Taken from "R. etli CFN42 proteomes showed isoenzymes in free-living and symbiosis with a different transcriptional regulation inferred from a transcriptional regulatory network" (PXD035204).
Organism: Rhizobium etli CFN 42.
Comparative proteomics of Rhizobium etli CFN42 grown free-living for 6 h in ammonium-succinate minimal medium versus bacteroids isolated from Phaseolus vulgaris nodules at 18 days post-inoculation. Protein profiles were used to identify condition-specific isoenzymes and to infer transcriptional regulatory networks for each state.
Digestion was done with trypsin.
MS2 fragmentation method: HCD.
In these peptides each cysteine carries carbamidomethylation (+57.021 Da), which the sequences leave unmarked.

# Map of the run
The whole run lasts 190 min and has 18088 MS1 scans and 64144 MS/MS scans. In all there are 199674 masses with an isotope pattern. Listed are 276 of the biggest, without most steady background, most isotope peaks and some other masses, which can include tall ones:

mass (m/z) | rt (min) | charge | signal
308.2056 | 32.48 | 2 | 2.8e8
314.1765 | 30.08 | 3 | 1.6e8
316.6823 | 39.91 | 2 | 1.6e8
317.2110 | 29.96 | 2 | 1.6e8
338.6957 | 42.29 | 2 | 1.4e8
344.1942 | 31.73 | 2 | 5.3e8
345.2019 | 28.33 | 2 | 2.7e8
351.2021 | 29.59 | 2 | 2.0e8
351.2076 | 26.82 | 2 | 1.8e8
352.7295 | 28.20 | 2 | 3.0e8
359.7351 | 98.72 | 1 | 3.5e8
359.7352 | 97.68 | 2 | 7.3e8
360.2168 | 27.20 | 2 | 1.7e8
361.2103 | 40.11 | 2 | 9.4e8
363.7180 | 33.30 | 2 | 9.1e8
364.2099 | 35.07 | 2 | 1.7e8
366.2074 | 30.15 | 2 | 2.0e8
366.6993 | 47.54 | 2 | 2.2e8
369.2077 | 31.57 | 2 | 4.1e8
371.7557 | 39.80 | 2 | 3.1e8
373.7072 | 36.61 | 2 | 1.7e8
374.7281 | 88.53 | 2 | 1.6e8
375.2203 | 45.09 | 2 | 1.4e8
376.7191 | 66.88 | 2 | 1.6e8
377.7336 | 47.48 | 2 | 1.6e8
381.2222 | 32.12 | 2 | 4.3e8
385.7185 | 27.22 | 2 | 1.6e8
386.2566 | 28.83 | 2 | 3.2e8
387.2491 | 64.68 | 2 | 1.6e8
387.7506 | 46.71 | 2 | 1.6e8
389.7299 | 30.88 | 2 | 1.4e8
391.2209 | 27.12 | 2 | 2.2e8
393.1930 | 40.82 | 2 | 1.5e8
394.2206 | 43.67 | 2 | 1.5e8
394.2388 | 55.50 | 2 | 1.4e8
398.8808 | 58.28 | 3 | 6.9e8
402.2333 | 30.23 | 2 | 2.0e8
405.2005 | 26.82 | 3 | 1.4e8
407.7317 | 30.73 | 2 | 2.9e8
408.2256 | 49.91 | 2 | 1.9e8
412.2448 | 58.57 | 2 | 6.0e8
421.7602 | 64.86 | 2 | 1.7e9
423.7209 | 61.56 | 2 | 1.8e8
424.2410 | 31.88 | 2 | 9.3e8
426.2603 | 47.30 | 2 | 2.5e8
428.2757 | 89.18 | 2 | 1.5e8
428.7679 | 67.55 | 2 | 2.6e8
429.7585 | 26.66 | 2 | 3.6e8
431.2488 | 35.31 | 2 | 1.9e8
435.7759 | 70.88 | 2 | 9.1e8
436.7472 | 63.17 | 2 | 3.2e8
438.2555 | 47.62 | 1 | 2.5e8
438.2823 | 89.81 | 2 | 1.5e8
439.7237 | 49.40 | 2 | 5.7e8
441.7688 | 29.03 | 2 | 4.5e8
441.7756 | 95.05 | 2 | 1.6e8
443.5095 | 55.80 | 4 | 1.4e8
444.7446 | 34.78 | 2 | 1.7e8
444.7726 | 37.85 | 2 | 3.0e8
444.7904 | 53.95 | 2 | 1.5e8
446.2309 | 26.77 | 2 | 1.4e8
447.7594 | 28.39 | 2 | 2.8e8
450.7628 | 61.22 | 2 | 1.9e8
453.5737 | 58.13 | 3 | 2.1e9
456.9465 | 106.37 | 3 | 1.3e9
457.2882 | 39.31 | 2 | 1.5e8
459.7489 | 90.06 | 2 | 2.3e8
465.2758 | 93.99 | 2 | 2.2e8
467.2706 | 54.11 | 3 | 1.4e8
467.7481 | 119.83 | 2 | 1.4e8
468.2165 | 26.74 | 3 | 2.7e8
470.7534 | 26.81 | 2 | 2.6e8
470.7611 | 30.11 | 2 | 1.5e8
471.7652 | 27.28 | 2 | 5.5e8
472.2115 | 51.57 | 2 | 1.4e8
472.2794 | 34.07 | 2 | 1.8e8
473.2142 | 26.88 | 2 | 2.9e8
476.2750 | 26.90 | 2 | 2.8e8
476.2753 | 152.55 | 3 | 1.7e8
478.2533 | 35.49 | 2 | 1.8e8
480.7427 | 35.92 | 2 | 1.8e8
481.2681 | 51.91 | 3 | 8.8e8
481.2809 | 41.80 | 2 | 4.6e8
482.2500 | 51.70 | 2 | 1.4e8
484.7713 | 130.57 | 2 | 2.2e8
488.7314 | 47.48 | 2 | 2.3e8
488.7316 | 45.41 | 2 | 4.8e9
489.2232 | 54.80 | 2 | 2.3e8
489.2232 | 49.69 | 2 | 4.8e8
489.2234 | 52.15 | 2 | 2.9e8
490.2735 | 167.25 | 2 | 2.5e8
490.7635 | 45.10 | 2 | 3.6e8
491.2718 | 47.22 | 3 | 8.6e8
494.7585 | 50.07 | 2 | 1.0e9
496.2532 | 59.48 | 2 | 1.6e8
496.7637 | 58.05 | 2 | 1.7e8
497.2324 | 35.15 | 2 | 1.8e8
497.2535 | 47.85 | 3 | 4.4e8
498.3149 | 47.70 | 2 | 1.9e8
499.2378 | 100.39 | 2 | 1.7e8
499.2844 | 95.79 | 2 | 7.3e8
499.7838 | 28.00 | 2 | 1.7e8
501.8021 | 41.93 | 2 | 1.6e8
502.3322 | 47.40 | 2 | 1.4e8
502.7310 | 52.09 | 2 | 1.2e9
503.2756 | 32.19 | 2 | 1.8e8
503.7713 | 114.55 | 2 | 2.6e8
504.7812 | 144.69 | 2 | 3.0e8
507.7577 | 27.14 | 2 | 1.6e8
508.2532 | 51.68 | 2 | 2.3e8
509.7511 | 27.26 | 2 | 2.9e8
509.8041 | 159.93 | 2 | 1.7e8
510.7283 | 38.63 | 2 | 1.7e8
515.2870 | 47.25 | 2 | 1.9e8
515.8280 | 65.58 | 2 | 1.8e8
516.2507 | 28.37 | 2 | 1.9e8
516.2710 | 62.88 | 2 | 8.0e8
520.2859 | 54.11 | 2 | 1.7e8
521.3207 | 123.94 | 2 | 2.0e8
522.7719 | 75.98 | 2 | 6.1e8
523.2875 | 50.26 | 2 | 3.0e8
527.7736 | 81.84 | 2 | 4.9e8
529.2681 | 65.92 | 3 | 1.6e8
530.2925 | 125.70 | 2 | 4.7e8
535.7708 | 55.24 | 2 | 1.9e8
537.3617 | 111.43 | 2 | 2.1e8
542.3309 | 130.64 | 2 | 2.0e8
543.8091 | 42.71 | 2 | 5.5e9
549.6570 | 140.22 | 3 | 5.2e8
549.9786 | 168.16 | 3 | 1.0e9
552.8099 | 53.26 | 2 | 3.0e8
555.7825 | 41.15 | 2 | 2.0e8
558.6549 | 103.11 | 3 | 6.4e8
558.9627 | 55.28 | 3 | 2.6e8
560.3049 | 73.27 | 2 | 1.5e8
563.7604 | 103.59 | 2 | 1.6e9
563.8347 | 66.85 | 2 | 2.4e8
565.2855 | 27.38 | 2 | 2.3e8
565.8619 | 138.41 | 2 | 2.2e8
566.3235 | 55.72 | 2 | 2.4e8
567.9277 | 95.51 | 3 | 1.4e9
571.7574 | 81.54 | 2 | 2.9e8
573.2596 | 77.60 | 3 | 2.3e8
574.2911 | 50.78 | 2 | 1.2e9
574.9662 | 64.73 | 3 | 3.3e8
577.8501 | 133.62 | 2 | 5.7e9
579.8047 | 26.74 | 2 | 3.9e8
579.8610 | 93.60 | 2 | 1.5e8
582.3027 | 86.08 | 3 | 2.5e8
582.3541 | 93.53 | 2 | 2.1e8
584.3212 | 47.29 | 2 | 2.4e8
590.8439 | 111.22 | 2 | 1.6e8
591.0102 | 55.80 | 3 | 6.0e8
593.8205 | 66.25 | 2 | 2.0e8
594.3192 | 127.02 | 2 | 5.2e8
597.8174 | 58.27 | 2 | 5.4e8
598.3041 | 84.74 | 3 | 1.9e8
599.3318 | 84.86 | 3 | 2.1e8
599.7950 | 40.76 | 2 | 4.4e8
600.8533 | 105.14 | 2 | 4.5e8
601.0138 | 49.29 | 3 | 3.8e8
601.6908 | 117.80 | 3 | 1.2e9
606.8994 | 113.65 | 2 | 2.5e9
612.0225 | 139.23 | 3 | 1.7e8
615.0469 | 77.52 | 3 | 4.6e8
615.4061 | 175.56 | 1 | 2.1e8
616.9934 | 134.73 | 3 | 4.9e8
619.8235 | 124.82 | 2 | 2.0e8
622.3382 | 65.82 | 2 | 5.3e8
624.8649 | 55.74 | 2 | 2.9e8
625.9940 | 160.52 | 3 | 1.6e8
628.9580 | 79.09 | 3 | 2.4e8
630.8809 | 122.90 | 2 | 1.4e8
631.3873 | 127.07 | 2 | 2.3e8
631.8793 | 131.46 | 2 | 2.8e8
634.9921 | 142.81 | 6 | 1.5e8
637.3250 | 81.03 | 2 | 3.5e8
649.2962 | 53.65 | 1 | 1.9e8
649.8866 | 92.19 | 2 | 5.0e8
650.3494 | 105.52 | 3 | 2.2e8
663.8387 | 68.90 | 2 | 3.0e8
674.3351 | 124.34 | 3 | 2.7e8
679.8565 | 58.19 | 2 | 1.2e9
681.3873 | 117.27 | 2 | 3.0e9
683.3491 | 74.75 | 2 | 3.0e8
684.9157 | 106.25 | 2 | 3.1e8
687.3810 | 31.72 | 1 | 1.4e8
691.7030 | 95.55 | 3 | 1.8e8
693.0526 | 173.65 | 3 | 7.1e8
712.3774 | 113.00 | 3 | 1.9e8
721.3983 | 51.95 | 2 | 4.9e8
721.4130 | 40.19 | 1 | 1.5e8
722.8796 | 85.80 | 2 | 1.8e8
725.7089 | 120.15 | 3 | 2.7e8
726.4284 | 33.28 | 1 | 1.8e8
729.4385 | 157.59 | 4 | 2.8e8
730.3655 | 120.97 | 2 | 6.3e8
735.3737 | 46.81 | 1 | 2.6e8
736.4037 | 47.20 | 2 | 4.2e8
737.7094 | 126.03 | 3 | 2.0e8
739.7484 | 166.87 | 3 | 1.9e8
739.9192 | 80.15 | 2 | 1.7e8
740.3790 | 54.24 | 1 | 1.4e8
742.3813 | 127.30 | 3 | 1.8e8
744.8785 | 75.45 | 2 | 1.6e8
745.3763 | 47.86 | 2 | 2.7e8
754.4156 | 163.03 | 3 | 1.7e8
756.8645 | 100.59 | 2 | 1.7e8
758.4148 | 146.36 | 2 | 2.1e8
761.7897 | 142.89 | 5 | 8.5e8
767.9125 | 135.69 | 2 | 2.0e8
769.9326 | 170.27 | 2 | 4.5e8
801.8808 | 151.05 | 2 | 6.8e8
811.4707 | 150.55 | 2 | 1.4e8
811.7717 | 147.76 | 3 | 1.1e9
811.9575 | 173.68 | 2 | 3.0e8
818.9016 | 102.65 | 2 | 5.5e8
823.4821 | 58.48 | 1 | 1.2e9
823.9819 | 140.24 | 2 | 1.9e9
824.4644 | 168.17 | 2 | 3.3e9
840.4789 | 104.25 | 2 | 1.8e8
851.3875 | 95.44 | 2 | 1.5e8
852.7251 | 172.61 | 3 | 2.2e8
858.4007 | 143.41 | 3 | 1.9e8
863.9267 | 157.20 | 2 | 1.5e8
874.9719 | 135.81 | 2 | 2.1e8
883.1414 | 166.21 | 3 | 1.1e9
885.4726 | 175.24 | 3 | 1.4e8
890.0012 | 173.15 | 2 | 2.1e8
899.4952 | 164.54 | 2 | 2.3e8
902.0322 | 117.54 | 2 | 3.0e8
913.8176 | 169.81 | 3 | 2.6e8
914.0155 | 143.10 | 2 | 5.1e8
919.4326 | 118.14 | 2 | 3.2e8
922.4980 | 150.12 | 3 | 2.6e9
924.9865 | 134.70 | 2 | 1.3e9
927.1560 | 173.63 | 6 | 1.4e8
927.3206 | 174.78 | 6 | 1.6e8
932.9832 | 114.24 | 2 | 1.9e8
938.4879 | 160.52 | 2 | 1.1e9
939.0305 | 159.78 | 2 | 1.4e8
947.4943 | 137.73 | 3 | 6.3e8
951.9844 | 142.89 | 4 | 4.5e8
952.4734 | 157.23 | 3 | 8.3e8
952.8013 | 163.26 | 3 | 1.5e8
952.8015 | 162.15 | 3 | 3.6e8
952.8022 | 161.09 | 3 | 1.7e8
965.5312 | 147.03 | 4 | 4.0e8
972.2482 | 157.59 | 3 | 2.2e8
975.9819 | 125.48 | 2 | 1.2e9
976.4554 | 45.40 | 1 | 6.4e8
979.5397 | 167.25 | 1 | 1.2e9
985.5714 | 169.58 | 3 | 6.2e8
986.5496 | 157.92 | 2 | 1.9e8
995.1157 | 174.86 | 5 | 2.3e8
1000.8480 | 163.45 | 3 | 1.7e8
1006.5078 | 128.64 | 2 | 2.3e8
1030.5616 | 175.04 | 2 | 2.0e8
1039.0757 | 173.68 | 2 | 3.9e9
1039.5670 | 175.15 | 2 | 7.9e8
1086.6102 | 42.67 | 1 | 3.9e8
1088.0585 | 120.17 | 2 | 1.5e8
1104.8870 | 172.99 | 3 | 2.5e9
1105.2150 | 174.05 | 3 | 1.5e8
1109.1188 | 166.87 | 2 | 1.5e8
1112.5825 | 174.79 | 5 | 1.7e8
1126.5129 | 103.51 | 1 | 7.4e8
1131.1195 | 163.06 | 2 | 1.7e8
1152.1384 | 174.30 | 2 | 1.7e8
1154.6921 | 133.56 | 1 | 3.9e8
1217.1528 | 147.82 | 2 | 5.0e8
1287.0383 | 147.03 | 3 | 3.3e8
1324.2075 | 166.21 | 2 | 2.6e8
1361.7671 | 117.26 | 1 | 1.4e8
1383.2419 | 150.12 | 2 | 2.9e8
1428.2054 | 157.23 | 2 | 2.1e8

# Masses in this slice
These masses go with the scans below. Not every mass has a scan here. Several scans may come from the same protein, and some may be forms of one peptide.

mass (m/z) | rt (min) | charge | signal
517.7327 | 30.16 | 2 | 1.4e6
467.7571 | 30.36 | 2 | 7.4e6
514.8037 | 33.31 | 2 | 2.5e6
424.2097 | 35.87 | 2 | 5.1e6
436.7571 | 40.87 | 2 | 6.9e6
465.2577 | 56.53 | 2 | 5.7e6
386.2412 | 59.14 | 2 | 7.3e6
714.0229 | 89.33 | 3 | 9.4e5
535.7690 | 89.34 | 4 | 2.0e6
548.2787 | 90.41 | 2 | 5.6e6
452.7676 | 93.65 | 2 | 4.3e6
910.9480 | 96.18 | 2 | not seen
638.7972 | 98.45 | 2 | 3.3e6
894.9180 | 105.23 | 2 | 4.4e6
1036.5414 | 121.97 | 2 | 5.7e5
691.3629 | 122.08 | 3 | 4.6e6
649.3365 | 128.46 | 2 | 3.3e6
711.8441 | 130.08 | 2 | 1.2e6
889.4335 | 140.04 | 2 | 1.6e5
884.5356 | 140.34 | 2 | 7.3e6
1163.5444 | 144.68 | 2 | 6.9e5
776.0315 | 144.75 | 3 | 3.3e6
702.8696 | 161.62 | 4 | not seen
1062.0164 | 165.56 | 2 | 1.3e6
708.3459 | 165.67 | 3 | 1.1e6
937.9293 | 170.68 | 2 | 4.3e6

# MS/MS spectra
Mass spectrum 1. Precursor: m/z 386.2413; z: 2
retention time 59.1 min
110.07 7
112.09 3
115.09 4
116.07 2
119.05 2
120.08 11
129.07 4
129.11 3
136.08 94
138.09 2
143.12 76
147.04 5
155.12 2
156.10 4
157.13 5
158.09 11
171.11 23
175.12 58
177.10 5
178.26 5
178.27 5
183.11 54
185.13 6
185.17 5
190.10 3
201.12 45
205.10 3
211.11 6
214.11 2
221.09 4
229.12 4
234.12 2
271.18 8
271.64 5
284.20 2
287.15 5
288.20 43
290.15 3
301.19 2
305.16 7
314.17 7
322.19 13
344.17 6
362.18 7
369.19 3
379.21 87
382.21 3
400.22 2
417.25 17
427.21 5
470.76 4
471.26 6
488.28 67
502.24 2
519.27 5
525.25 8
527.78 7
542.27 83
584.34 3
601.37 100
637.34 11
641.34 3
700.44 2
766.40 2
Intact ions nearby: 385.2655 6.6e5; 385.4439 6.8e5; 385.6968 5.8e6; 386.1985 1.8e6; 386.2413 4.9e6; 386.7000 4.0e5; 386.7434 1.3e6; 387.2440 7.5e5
Peak assignments: 112.09: immonium R-NH3 | 143.12: a2 | 157.13: int. IA-CO | 158.09: y1-NH3 | 171.11: b2 | 175.12: y1 | 185.13: int. IA | 271.18: y2-NH3 | 284.20: b3 | 288.20: y2 | 301.19: y5++ | 314.17: int. IAE | 400.22: y3-NH3 | 417.25: y3 | 471.26: y4-NH3 | 488.28: y4 | 584.34: y5-NH3 | 601.37: y5 | 700.44: y6
First choice: AVIAEIR
Reliability: 0.99

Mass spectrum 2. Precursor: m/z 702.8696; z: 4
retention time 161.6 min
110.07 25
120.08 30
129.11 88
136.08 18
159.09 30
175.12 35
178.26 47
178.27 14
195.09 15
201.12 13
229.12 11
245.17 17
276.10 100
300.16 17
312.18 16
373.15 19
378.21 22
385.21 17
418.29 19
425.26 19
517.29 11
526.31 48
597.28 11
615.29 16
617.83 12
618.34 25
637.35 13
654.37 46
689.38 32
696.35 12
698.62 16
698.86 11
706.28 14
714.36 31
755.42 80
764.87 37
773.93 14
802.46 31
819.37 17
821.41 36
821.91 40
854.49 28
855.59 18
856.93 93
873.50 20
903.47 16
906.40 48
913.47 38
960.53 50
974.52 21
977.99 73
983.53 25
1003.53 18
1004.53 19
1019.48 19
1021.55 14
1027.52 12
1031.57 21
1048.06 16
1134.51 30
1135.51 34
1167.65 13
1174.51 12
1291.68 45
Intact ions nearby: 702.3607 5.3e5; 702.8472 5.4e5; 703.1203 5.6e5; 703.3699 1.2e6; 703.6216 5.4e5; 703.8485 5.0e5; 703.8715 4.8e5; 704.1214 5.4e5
Peak assignments: 110.07: immonium H | 120.08: immonium F | 136.08: immonium Y | 175.12: y1 | 195.09: b2 | 201.12: int. VT | 229.12: int. EV | 312.18: y2 | 378.21: y6++ | 425.26: y3 | 526.31: y4 | 597.28: b6-H2O | 615.29: b6 | 637.35: y5-NH3 | 654.37: y5 | 696.35: b7-H2O | 698.62: prec-NH3++++ | 698.86: prec-NH3++++ 13C | 714.36: b7 | 755.42: y6 | 764.87: b14++ | 773.93: y13++ | 821.41: b15++ | 821.91: b15++ 13C | 854.49: y7 | 856.93: b16++ | 913.47: b17++ | 974.52: y17++ | 977.99: b18++ | 983.53: y8 | 1027.52: b19++ | 1048.06: y18++ | 1167.65: y10
First choice: HGLGYSVFSSVQHEIALEVTQTIHR
Reliability: 0.99

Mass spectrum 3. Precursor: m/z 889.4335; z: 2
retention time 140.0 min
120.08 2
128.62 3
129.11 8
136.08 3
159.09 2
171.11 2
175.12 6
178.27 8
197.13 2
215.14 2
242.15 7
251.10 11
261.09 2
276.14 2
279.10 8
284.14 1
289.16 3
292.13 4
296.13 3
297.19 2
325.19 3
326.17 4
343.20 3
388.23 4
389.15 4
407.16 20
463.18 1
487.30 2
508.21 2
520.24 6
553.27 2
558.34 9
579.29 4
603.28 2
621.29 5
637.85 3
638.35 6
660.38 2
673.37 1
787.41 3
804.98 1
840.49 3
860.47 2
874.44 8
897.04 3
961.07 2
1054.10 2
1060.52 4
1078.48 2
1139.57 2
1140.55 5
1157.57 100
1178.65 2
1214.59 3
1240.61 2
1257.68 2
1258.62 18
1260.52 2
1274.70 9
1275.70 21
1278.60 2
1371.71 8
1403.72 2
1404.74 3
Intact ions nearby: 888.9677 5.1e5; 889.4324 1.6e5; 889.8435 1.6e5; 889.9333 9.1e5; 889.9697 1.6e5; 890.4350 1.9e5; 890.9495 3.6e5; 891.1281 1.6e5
Peak assignments: 136.08: immonium Y | 159.09: immonium W | 171.11: int. AV | 175.12: y1 | 197.13: int. LT-H2O | 215.14: int. LT | 242.15: int. QL | 251.10: a2 | 261.09: b2-H2O | 279.10: b2 | 284.14: int. PW | 289.16: y2 | 292.13: int. YQ | 325.19: int. QLT-H2O | 343.20: int. QLT | 388.23: y3 | 389.15: b3-H2O | 407.16: b3 | 487.30: y4 | 520.24: b4 | 558.34: y5 | 579.29: y10++ | 603.28: b5-H2O | 621.29: b5 | 673.37: y6 | 787.41: y7 | 874.44: y8 | 1060.52: y9 | 1139.57: y10-H2O | 1140.55: y10-NH3 | 1157.57: y10 | 1240.61: y11-H2O | 1258.62: y11 | 1371.71: y12
First choice: DYQLTPWSNDAVVNR
Reliability: 0.99

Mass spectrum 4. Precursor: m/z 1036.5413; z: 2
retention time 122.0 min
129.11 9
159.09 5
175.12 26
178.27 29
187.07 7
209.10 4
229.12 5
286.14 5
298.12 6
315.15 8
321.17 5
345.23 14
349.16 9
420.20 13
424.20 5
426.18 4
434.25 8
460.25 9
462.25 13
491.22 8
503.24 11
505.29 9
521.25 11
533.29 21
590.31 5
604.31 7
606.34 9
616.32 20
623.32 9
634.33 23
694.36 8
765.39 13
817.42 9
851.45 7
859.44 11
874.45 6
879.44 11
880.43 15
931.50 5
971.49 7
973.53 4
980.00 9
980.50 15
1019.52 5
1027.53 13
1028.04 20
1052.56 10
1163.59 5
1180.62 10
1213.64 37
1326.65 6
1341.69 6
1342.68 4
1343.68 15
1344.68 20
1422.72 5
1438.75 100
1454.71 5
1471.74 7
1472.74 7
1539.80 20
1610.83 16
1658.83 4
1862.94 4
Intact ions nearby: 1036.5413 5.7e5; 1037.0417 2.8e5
Peak assignments: 159.09: immonium W | 175.12: y1 | 209.10: int. HA | 349.16: int. PGGH | 420.20: int. PGGHA | 434.25: a5 | 462.25: b5 | 491.22: y4 | 505.29: a6 | 521.25: int. PGGHAT | 533.29: b6 | 604.31: y5 | 606.34: a7 | 616.32: b7-H2O | 634.33: b7 | 817.42: y7 | 859.44: b9 | 874.45: y15++ | 971.49: y18-NH3++ | 980.00: y18++ | 980.50: y18++ 13C | 1027.53: prec-H2O++ | 1028.04: prec-H2O++ 13C | 1213.64: y10 | 1341.69: y11 | 1438.75: y12 | 1539.80: y13 | 1610.83: y14
First choice: LPGGHATPQPWINVISNDR
Reliability: 0.99

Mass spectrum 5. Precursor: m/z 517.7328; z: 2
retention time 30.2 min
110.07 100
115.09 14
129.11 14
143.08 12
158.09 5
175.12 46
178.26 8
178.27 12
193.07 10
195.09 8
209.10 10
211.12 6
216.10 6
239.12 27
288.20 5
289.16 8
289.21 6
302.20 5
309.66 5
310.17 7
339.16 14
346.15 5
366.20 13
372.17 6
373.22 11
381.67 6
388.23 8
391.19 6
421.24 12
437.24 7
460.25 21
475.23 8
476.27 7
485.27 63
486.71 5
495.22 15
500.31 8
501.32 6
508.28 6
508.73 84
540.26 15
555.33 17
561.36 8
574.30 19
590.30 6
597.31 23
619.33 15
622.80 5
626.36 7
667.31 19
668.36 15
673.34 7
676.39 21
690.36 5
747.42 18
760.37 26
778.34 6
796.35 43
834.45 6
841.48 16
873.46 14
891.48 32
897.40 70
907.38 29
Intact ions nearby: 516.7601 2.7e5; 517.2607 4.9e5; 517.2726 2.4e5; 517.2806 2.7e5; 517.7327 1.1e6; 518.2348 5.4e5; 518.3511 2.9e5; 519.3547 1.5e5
Peak assignments: 110.07: immonium H | 158.09: y1-NH3 | 175.12: y1 | 211.12: a2 | 239.12: b2 | 391.19: y3 | 508.73: prec-H2O++ | 667.31: y5 | 778.34: y6-H2O | 796.35: y6 | 897.40: y7
First choice: HTEFETDR
Reliability: 0.99

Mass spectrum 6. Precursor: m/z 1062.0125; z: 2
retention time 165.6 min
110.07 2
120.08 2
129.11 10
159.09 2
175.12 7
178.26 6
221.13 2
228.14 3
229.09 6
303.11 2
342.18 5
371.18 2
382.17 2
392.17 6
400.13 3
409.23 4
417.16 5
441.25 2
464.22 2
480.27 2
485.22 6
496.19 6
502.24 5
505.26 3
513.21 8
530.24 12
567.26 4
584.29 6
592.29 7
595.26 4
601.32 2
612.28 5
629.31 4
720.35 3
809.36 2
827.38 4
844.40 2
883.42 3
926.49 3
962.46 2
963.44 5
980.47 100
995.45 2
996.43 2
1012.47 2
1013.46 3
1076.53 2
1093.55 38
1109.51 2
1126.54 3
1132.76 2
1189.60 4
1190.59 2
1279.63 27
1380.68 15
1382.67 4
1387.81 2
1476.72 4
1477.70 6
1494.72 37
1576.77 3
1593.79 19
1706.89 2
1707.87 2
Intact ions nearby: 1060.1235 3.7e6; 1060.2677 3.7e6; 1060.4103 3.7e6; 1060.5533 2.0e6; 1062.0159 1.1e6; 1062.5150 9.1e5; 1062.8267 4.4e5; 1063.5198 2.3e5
Peak assignments: 159.09: immonium W | 175.12: y1 | 228.14: int. NL | 229.09: int. NN | 303.11: b3 | 342.18: int. NNL | 392.17: y3 | 400.13: b4-NH3 | 417.16: b4 | 441.25: int. NNLV | 502.24: a5 | 505.26: y4 | 513.21: b5-NH3 | 530.24: b5 | 592.29: y5 | 601.32: a6 | 612.28: b6-NH3 | 629.31: b6 | 720.35: y6 | 827.38: b8-NH3 | 844.40: b8 | 883.42: y7 | 962.46: y8-H2O | 963.44: y8-NH3 | 980.47: y8 | 1012.47: b9-H2O | 1013.46: b9-NH3 | 1076.53: y9-NH3 | 1093.55: y9 | 1126.54: b10-NH3 | 1279.63: y10 | 1380.68: y11 | 1476.72: y12-H2O | 1477.70: y12-NH3 | 1494.72: y12 | 1576.77: y13-NH3 | 1593.79: y13 | 1706.89: y14
First choice: GMNNLVNTWLPYQSLGCR
Reliability: 0.99

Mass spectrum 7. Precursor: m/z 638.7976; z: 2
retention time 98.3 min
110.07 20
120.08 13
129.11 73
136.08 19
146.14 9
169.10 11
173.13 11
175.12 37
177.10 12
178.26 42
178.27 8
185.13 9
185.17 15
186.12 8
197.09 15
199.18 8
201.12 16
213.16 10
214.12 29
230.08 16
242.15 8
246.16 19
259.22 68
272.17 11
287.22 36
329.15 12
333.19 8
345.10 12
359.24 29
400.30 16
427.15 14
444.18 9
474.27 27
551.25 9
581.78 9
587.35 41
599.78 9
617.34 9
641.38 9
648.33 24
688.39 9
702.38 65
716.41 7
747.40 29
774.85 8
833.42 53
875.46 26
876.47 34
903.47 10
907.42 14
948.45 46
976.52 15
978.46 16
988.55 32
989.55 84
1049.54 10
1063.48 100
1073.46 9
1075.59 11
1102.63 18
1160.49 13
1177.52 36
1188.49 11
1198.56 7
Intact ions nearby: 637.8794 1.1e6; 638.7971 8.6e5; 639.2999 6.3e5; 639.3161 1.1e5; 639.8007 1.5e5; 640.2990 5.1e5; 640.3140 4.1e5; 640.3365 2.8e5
Peak assignments: 175.12: y1 | 186.12: a2 | 197.09: b2-NH3 | 214.12: b2 | 246.16: y2 | 329.15: b3 | 345.10: int. NDD | 359.24: y3 | 427.15: b4-NH3 | 444.18: b4 | 474.27: y4 | 587.35: y5 | 702.38: y6 | 833.42: y7 | 948.45: y8 | 1063.48: y9 | 1160.49: y10-NH3 | 1177.52: y10
First choice: VNDDMDLDIAR
Reliability: 0.99

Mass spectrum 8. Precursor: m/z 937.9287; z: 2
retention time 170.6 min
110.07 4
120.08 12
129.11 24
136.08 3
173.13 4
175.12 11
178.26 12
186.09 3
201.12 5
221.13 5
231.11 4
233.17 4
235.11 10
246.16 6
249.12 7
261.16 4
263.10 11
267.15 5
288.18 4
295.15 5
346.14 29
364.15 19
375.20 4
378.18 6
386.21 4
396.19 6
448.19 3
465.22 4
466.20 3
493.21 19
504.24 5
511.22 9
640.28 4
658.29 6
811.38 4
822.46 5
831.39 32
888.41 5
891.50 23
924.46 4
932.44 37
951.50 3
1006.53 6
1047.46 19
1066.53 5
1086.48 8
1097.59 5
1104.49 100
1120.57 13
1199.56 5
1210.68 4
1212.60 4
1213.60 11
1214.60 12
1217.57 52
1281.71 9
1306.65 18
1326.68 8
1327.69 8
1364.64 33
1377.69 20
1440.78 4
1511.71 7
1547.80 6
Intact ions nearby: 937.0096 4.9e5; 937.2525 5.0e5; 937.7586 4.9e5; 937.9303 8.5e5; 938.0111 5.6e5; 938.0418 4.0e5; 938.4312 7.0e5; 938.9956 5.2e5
Peak assignments: 120.08: immonium F | 175.12: y1 | 221.13: int. FT-CO | 231.11: int. FT-H2O | 233.17: int. FL-CO | 235.11: a2 | 246.16: y2 | 249.12: int. FT | 261.16: int. FL | 263.10: b2 | 267.15: int. FF-CO | 295.15: int. FF | 346.14: b3-H2O | 364.15: b3 | 375.20: y3 | 378.18: int. FTF-H2O | 396.19: int. FTF | 493.21: b4-H2O | 504.24: y4 | 511.22: b4 | 640.28: b5-H2O | 658.29: b5 | 831.39: y7 | 932.44: y8 | 1047.46: y9 | 1086.48: y10-H2O | 1104.49: y10 | 1199.56: y11-H2O | 1217.57: y11 | 1364.64: y12 | 1511.71: y13
First choice: DFTFFLGDTPTEEEAR
Reliability: 0.99
Looks chimeric with: SLQGLAWNDPIIETYR, charge 2, m/z 938.49; its peaks: 201.12: b2 | 386.21: b4 | 891.50: y7 | 1006.53: y8 | 1120.57: y9 | 1306.65: y10 | 1377.69: y11 | 1547.80: y13

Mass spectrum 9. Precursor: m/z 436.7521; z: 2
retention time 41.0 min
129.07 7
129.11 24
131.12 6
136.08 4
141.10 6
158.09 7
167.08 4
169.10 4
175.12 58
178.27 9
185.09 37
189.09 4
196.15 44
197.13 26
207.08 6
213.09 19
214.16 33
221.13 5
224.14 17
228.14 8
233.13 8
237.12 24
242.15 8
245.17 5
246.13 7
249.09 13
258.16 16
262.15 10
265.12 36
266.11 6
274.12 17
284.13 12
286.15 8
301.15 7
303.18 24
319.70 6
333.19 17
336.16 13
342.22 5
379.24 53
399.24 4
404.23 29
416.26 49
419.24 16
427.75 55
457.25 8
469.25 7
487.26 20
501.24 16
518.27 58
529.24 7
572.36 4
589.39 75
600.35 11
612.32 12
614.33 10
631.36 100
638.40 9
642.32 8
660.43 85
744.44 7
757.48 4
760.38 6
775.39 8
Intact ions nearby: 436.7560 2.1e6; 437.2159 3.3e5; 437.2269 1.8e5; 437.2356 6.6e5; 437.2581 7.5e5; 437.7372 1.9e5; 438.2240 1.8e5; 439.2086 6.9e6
Peak assignments: 158.09: y1-NH3 | 175.12: y1 | 214.16: a2 | 224.14: b2-H2O | 242.15: b2 | 262.15: y2 | 333.19: y3 | 404.23: y4 | 427.75: prec-H2O++ | 501.24: y5-NH3 | 518.27: y5 | 614.33: y6-NH3 | 631.36: y6 | 744.44: y7
First choice: QILNAASR
Reliability: 0.99

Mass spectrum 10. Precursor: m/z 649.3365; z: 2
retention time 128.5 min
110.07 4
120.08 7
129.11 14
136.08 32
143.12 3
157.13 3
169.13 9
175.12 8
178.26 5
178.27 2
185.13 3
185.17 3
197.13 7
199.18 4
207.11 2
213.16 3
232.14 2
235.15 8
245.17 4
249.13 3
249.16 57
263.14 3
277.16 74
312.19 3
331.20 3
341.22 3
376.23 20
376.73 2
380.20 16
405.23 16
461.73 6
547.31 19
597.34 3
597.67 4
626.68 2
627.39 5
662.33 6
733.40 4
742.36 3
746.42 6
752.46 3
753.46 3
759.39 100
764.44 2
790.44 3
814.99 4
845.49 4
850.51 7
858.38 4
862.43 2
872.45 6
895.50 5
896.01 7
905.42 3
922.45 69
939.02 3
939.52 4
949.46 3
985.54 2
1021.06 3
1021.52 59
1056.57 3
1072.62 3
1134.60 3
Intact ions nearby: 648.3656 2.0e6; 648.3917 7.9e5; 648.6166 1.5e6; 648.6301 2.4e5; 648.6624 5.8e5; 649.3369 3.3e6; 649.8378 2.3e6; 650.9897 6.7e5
Peak assignments: 136.08: immonium Y | 175.12: y1 | 185.17: int. LV-CO | 213.16: int. LV | 235.15: int. VY-CO | 249.16: a2 | 263.14: int. VY | 277.16: b2 | 376.23: b3 | 380.20: y6++ | 461.73: y7++ | 547.31: y4 | 662.33: y5 | 742.36: y6-NH3 | 759.39: y6 | 905.42: y7-NH3 | 922.45: y7 | 1021.52: y8 | 1134.60: y9
First choice: YLVYPDMQLR
Reliability: 0.99

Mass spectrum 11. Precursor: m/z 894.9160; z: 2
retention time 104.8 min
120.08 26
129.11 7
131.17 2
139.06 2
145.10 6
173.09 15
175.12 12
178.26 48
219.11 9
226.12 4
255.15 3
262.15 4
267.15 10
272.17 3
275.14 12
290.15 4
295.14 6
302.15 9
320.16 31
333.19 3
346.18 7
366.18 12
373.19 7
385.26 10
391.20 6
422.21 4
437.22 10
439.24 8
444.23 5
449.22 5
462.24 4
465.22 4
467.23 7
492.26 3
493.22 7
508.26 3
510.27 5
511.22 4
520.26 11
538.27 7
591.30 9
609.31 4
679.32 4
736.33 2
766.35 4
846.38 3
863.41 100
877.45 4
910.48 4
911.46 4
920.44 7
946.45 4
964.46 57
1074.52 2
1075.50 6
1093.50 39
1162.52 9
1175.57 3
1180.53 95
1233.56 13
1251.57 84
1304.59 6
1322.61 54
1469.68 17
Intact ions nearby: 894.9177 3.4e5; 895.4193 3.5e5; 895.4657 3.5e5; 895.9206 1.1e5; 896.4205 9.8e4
Peak assignments: 120.08: immonium F | 145.10: a2 | 173.09: b2 | 175.12: y1 | 219.11: int. AF | 262.15: y2 | 267.15: int. FF-CO | 290.15: int. FAA | 295.14: int. FF | 302.15: b3-H2O | 320.16: b3 | 333.19: y3 | 366.18: int. AFF | 437.22: int. AFFA | 439.24: a4 | 449.22: b4-H2O | 467.23: b4 | 510.27: a5 | 520.26: b5-H2O | 538.27: b5 | 591.30: b6-H2O | 609.31: b6 | 679.32: y6 | 766.35: y7 | 846.38: y8-NH3 | 863.41: y8 | 946.45: y9-H2O | 964.46: y9 | 1075.50: y10-H2O | 1093.50: y10 | 1162.52: y11-H2O | 1180.53: y11 | 1233.56: y12-H2O | 1251.57: y12 | 1304.59: y13-H2O | 1322.61: y13 | 1469.68: y14
First choice: TAFFAASETPSSVCASR
Reliability: 0.99

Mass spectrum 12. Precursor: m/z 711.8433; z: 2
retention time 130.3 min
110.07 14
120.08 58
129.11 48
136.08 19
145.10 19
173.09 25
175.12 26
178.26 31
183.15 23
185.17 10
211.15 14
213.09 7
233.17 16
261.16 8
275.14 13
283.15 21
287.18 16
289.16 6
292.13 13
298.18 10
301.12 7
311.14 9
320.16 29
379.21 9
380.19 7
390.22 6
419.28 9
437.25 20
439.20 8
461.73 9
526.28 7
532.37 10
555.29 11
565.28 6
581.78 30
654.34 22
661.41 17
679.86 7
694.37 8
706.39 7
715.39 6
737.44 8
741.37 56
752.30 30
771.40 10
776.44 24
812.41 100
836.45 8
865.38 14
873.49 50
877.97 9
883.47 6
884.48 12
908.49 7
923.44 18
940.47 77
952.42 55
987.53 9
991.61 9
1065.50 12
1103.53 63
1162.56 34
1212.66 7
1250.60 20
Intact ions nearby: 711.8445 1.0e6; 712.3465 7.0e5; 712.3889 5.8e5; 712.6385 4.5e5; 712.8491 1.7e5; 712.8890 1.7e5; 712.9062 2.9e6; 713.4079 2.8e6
Peak assignments: 120.08: immonium F | 136.08: immonium Y | 145.10: a2 | 173.09: b2 | 175.12: y1 | 283.15: int. FY-CO | 292.13: int. YQ | 311.14: int. FY | 320.16: b3 | 379.21: y3 | 439.20: int. FYQ | 461.73: y9-H2O++ | 526.28: y4 | 654.34: y6 | 741.37: y7 | 812.41: y8 | 923.44: y9-NH3 | 940.47: y9 | 1103.53: y10 | 1250.60: y11
First choice: TAFYQASGAFGFR
Reliability: 0.99

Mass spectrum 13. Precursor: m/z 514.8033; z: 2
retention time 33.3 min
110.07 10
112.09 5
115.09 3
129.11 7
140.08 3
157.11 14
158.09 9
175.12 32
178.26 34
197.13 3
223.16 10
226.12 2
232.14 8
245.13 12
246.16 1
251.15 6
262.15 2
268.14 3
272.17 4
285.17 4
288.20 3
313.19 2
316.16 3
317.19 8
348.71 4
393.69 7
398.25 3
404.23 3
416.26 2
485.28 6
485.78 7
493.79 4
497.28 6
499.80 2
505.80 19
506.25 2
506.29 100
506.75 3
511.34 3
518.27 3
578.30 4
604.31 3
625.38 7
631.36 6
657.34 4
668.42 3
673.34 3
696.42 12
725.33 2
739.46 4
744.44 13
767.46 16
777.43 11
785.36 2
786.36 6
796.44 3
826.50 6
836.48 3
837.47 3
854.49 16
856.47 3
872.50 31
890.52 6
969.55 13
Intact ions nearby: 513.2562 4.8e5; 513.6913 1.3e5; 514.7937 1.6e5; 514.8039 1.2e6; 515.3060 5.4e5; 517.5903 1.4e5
Compared with scan 9, the neutral mass is about 156.10 Da heavier. Shared peaks include that scan's y1, y2, y4, y5, y6 and y7. Shifted by that mass: scan 9's b2 to 398.25 (b3 here).
Peak assignments: 112.09: immonium R-NH3 | 157.11: y1-H2O | 158.09: y1-NH3 | 175.12: y1 | 245.13: y2-NH3 | 262.15: y2 | 268.14: b2-NH3 | 285.17: b2 | 313.19: b5++ | 316.16: y3-NH3 | 348.71: b6++ | 398.25: b3 | 404.23: y4 | 505.80: prec-H2O++ | 506.29: prec-NH3++ | 511.34: b4 | 518.27: y5 | 625.38: b5 | 631.36: y6 | 668.42: a6 | 696.42: b6 | 739.46: a7 | 744.44: y7 | 767.46: b7 | 826.50: a8 | 836.48: b8-H2O | 837.47: b8-NH3 | 854.49: b8 | 872.50: y8
First choice: RQILNAASR
Reliability: 0.99

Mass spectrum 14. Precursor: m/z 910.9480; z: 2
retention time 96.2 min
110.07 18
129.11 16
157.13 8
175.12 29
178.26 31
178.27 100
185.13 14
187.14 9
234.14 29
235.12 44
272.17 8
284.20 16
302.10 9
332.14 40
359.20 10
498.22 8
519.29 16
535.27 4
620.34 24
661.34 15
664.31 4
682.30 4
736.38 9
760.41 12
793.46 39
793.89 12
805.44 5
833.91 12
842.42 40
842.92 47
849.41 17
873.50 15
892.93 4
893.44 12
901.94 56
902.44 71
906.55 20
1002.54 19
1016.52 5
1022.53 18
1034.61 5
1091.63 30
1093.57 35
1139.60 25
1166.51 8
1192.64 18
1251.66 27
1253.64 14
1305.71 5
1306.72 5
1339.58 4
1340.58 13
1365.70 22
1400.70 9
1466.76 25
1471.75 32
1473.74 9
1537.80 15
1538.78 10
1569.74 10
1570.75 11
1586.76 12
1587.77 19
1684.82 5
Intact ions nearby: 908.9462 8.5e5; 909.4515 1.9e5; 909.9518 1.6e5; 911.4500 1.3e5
Peak assignments: 110.07: immonium H | 175.12: y1 | 235.12: b2 | 332.14: b3-H2O | 661.34: y5 | 682.30: b6 | 736.38: y12++ | 760.41: y6 | 793.89: y13++ | 833.91: y14-NH3++ | 842.42: y14++ | 842.92: y14++ 13C | 873.50: y7 | 901.94: prec-H2O++ | 902.44: prec-NH3++ | 1002.54: y8 | 1139.60: y9 | 1253.64: y10 | 1400.70: y11 | 1471.75: y12 | 1569.74: y13-NH3 | 1570.75: y13-NH3 13C | 1586.76: y13 | 1587.77: y13 13C
First choice: HPDAFNHELVQAWTR
Reliability: 0.99

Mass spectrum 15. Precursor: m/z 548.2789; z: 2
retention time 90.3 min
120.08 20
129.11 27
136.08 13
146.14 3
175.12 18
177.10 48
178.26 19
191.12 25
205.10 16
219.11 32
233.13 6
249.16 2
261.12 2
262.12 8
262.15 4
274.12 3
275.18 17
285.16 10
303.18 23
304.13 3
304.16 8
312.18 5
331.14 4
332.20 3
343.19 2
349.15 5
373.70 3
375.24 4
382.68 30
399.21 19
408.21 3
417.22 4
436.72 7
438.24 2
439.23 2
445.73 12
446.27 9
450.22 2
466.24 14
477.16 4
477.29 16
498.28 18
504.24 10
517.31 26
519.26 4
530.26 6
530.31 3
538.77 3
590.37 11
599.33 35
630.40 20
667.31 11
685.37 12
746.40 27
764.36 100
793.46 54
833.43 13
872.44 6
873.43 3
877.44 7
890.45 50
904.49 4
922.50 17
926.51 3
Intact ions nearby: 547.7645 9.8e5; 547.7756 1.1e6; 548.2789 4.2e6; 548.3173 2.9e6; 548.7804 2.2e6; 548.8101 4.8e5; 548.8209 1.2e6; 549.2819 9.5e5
Peak assignments: 120.08: immonium F | 136.08: immonium Y | 175.12: y1 | 191.12: a2 | 219.11: b2 | 304.16: y2 | 332.20: b3 | 382.68: y6++ | 439.23: y7++ | 504.24: y4 | 667.31: y5 | 764.36: y6 | 877.44: y7
First choice: AFIPYAEER
Reliability: 0.99

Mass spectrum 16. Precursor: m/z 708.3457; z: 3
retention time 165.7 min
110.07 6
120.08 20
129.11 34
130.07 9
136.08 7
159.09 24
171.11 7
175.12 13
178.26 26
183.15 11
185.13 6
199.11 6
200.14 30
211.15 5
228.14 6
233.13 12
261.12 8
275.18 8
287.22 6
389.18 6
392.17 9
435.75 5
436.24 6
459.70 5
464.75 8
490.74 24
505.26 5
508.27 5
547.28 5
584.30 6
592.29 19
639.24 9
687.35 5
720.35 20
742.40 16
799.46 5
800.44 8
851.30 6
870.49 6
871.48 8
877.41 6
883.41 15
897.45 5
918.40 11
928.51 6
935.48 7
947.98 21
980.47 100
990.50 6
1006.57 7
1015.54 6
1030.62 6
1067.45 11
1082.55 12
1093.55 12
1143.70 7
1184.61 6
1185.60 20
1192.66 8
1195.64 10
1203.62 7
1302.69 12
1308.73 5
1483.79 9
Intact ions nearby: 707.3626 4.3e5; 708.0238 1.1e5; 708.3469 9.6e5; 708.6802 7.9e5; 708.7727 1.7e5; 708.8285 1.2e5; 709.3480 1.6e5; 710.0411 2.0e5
Same neutral mass as scan 6, in a different charge state and at about the same time. The peaks in common include that scan's y1, y3, y4, y5, y6, y7, y8 and y9.
Peak assignments: 136.08: immonium Y | 159.09: immonium W | 175.12: y1 | 389.18: int. PYQ | 392.17: y3 | 490.74: y8++ | 505.26: y4 | 547.28: y9++ | 592.29: y5 | 720.35: y6 | 883.41: y7 | 980.47: y8 | 1093.55: y9
First choice: GMNNLVNTWLPYQSLGCR
Reliability: 0.90

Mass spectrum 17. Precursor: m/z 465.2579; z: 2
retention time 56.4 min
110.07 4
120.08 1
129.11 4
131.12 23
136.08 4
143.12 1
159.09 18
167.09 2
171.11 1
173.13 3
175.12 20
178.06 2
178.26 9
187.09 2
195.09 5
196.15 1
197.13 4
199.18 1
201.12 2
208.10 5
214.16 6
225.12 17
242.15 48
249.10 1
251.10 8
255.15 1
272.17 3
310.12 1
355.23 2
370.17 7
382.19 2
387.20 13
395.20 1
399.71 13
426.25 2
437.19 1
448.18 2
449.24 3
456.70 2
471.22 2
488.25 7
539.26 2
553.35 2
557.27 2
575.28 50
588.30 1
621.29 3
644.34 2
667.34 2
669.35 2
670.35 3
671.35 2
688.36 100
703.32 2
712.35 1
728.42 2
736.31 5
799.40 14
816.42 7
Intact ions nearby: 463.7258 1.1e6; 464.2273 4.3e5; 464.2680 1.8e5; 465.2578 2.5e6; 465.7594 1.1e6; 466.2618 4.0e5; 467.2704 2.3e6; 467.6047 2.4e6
Peak assignments: 173.13: int. IS-CO | 175.12: y1 | 201.12: int. IS | 214.16: a2 | 225.12: b2-NH3 | 242.15: b2 | 355.23: b3 | 370.17: y3-NH3 | 387.20: y3 | 399.71: y7-H2O++ | 471.22: y4-NH3 | 488.25: y4 | 557.27: y5-H2O | 575.28: y5 | 670.35: y6-H2O | 688.36: y6 | 799.40: y7-NH3 | 816.42: y7
First choice: LQISTPDR
Reliability: 0.99

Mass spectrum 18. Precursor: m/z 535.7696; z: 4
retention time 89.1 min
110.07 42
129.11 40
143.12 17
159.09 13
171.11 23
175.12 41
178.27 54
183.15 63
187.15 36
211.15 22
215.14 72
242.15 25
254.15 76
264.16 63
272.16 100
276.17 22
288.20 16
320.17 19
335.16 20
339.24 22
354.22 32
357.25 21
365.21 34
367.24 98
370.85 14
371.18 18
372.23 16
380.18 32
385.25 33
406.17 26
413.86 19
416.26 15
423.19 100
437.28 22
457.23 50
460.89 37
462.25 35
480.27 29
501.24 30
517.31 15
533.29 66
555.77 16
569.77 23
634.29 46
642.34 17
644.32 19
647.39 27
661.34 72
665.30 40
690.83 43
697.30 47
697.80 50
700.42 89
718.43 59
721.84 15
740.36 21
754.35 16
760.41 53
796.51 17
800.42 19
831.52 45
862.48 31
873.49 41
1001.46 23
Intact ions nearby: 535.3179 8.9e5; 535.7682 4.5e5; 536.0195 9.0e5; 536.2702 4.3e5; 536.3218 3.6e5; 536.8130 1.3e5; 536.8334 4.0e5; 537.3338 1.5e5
Relative to scan 14, this peptide measures about 319.17 Da heavier. Recurring here: scan 14's y1, y5, y6 and y7. Moved by the same mass: that scan's b6 to 1001.46 (b8 here).
Peak assignments: 110.07: immonium H | 159.09: immonium W | 175.12: y1 | 276.17: y2 | 320.17: b2 | 335.16: b5++ | 380.18: b9+++ | 423.19: b10+++ | 457.23: b3 | 460.89: b11+++ | 462.25: y3 | 501.24: b8++ | 533.29: y4 | 569.77: b9++ | 634.29: b10++ | 644.32: y5-NH3 | 661.34: y5 | 690.83: b11++ | 740.36: b12++ | 760.41: y6 | 873.49: y7 | 1001.46: b8
First choice: YRHPDAFNHELVQAWTR
Reliability: 0.99

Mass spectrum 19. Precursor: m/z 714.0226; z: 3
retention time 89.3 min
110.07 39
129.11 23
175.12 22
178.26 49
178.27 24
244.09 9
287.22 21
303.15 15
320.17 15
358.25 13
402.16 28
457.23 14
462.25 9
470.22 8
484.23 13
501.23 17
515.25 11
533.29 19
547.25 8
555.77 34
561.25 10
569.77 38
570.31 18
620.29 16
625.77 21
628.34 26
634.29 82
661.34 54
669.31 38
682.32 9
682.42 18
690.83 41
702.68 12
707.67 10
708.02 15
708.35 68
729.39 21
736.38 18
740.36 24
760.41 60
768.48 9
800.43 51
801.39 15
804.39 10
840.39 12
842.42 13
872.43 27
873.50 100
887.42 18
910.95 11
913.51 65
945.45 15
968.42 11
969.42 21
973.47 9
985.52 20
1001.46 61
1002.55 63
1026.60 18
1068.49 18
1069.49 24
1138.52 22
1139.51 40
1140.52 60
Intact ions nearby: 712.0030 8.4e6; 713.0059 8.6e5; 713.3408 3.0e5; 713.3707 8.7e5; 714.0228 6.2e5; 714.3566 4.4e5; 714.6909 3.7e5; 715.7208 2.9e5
The same neutral mass as scan 18, in a different charge state and at about the same time. The peaks in common include that scan's b10++, b11++, y1, y3, y4, y5, y6 and y7.
Peak assignments: 110.07: immonium H | 175.12: y1 | 303.15: b2-NH3 | 320.17: b2 | 457.23: b3 | 462.25: y3 | 501.23: b8++ | 533.29: y4 | 561.25: b9-NH3++ | 569.77: b9++ | 570.31: y9++ | 625.77: b10-NH3++ | 634.29: b10++ | 661.34: y5 | 669.31: b5 | 682.32: b11-NH3++ | 690.83: b11++ | 708.02: prec-H2O+++ | 708.35: prec-NH3+++ | 736.38: y12++ | 740.36: b6 | 760.41: y6 | 804.39: b13++ | 842.42: y14++ | 873.50: y7 | 887.42: b7 | 910.95: y15++ | 973.47: a8 | 985.52: y8-NH3 | 1001.46: b8 | 1138.52: b9
First choice: YRHPDAFNHELVQAWTR
Reliability: 0.99
Looks chimeric with: ASNEIIATPIENR, charge 2, m/z 714.38; its peaks: 402.16: b4 | 515.25: b5 | 628.34: y5 | 729.39: y6 | 800.43: y7 | 913.51: y8 | 1026.60: y9

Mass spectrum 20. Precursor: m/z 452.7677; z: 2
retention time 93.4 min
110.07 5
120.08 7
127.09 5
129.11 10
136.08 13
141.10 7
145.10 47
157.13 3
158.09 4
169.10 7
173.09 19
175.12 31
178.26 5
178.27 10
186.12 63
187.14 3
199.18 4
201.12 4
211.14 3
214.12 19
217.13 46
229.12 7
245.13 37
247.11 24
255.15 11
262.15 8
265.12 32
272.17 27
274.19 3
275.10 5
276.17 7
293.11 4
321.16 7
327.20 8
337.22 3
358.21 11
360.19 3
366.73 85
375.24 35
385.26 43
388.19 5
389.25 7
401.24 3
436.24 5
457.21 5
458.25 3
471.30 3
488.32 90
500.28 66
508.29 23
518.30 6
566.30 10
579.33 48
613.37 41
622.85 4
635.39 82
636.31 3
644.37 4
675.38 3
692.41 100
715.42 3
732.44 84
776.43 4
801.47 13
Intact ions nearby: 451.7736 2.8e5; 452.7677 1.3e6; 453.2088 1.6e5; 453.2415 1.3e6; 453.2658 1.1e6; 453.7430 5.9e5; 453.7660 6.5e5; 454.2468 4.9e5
Peak assignments: 120.08: immonium F | 145.10: a2 | 158.09: y1-NH3 | 173.09: b2 | 175.12: y1 | 262.15: y2 | 358.21: y3-NH3 | 366.73: y6++ | 375.24: y3 | 471.30: y4-NH3 | 488.32: y4 | 635.39: y5 | 715.42: y6-NH3 | 732.44: y6
First choice: TAPFILSR
Reliability: 0.99
Looks chimeric with: EYLDLPR, charge 2, m/z 453.24; its peaks: 272.17: y2 | 293.11: b2 | 385.26: y3 | 500.28: y4 | 613.37: y5 | 776.43: y6

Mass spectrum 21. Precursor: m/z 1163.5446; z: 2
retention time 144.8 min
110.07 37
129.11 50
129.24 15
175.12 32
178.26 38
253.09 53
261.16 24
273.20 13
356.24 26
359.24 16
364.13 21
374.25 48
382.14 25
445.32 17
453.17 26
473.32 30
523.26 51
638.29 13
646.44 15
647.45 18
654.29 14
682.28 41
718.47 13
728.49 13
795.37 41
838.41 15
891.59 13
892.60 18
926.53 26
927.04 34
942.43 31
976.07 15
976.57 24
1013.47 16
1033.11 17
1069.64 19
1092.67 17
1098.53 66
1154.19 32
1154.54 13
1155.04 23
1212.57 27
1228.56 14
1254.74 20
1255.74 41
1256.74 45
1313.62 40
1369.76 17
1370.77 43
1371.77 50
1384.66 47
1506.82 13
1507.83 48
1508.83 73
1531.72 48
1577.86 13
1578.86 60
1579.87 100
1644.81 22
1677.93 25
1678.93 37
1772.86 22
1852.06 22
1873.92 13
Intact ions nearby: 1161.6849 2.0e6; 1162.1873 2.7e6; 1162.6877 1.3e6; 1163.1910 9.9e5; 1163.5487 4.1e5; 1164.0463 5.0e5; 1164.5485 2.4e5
Peak assignments: 110.07: immonium H | 175.12: y1 | 253.09: b2 | 364.13: b3-H2O | 382.14: b3 | 453.17: b4 | 523.26: y4 | 638.29: y5 | 654.29: a7 | 682.28: b7 | 795.37: b8 | 838.41: y7 | 942.43: b9 | 1013.47: b10 | 1098.53: y9 | 1154.54: prec-H2O++ | 1155.04: prec-NH3++ | 1212.57: y10 | 1228.56: b12 | 1313.62: y11 | 1384.66: y12 | 1531.72: y13 | 1644.81: y14 | 1772.86: y16 | 1873.92: y17
First choice: HDEATGALFATNPYSIDFSNR
Reliability: 0.99

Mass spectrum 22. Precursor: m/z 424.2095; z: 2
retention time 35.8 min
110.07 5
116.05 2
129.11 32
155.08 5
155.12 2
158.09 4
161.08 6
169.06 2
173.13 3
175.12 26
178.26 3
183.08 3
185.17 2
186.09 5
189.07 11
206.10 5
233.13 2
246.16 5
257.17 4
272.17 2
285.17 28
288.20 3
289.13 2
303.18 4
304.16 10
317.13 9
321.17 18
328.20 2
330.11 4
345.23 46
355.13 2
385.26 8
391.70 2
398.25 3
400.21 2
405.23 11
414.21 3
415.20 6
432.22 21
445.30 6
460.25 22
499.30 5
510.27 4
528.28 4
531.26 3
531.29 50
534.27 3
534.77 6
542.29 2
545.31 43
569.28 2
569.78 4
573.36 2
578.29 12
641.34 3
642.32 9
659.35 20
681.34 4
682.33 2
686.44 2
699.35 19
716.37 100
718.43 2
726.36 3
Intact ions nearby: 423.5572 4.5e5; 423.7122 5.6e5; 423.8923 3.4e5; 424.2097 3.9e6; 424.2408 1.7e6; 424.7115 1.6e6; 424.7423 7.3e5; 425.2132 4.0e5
Peak assignments: 158.09: y1-NH3 | 161.08: a2 | 175.12: y1 | 186.09: int. GQ | 189.07: b2 | 288.20: y2 | 289.13: a3 | 317.13: b3 | 321.17: y6-H2O++ | 328.20: y3-NH3 | 345.23: y3 | 460.25: y4 | 531.29: y5 | 641.34: y6-H2O | 642.32: y6-NH3 | 659.35: y6 | 699.35: y7-NH3 | 716.37: y7
First choice: MGQADGLR
Reliability: 0.99

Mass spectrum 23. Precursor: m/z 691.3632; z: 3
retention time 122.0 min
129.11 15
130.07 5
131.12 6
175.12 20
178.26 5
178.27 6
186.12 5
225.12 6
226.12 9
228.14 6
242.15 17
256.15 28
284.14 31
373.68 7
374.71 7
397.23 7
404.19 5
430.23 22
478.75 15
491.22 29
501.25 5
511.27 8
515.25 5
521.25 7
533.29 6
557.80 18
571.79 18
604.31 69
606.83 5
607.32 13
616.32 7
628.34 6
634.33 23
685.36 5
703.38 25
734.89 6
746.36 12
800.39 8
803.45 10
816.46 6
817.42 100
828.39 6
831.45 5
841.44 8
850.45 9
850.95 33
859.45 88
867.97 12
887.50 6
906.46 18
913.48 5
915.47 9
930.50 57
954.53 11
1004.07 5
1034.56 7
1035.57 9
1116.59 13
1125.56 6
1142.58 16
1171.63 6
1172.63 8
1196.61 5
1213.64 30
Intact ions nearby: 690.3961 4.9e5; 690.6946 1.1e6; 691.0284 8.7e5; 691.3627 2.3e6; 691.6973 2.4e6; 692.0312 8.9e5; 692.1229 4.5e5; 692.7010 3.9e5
Same neutral mass as scan 4, at another charge and at about the same time. Recurring here: scan 4's b6, b7, b9, y1, y4, y5, y7 and y10.
Peak assignments: 175.12: y1 | 226.12: int. PQ | 228.14: int. IN | 256.15: int. PW-CO | 284.14: int. PW | 397.23: int. PWI | 404.19: y3 | 430.23: b9++ | 478.75: b10++ | 491.22: y4 | 511.27: int. PWIN | 521.25: int. PGGHAT | 533.29: b6 | 571.79: b11++ | 604.31: y5 | 607.32: y10++ | 616.32: b7-H2O | 628.34: b12++ | 634.33: b7 | 685.36: b13++ | 703.38: y6 | 734.89: b14++ | 800.39: y7-NH3 | 817.42: y7 | 831.45: a9 | 841.44: b9-H2O | 859.45: b9 | 913.48: y8-NH3 | 930.50: y8 | 1116.59: y9 | 1125.56: b11-NH3 | 1142.58: b11 | 1196.61: y10-NH3 | 1213.64: y10
First choice: LPGGHATPQPWINVISNDR
Reliability: 0.99
Looks chimeric with: LQEPSSGSIHFAGVEVSGLR, charge 3, m/z 690.69; its peaks: 242.15: b2 | 816.46: y8 | 887.50: y9 | 1034.56: y10 | 1171.63: y11

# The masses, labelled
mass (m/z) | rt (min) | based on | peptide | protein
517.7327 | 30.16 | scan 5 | HTEFETDR | ndvB
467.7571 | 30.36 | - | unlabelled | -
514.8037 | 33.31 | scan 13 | RQILNAASR | ndvB
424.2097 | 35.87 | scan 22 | MGQADGLR | ndvB
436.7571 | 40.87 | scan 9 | QILNAASR | ndvB
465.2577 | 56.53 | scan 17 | LQISTPDR | ndvB
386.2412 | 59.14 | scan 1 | AVIAEIR | ndvB
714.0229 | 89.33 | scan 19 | YRHPDAFNHELVQAWTR | ndvB
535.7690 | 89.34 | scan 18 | YRHPDAFNHELVQAWTR | ndvB
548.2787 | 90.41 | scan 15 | AFIPYAEER | ndvB
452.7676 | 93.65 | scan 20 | TAPFILSR | ndvB
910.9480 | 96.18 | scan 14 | HPDAFNHELVQAWTR | ndvB
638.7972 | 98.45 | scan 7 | VNDDMDLDIAR | ndvB
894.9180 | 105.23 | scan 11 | TAFFAASETPSSVCASR | ndvB
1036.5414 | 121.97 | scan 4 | LPGGHATPQPWINVISNDR | ndvB
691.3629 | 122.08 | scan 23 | LPGGHATPQPWINVISNDR | ndvB
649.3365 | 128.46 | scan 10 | YLVYPDMQLR | ndvB
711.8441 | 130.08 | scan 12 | TAFYQASGAFGFR | ndvB
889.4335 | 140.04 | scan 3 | DYQLTPWSNDAVVNR | ndvB
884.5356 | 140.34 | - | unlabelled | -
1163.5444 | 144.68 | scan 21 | HDEATGALFATNPYSIDFSNR | ndvB
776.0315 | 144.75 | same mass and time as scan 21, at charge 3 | HDEATGALFATNPYSIDFSNR | ndvB
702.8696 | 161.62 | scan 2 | HGLGYSVFSSVQHEIALEVTQTIHR | ndvB
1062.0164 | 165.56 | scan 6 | GMNNLVNTWLPYQSLGCR | ndvB
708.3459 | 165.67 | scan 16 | GMNNLVNTWLPYQSLGCR | ndvB
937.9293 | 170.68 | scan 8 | DFTFFLGDTPTEEEAR | ndvB

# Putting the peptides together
- Scans 1, 2, 3, 4, 5, 6, 7, 8, 9, 10, 11, 12, 13, 14, 15, 16, 17, 18, 19, 20, 21, 22 and 23: 20 peptides of Beta-1,2-glucan production associated transmembrane protein (ndvB, Q2K345). These scans cover residues 1730-1737, 1807-1823, 1847-1856, 1888-1898, 1944-1951, 2058-2076, 2096-2110, 2144-2168, 2206-2251, 2300-2322, 2344-2369, 2374-2386, 2405-2413 and 2548-2556 of its 2825 residues.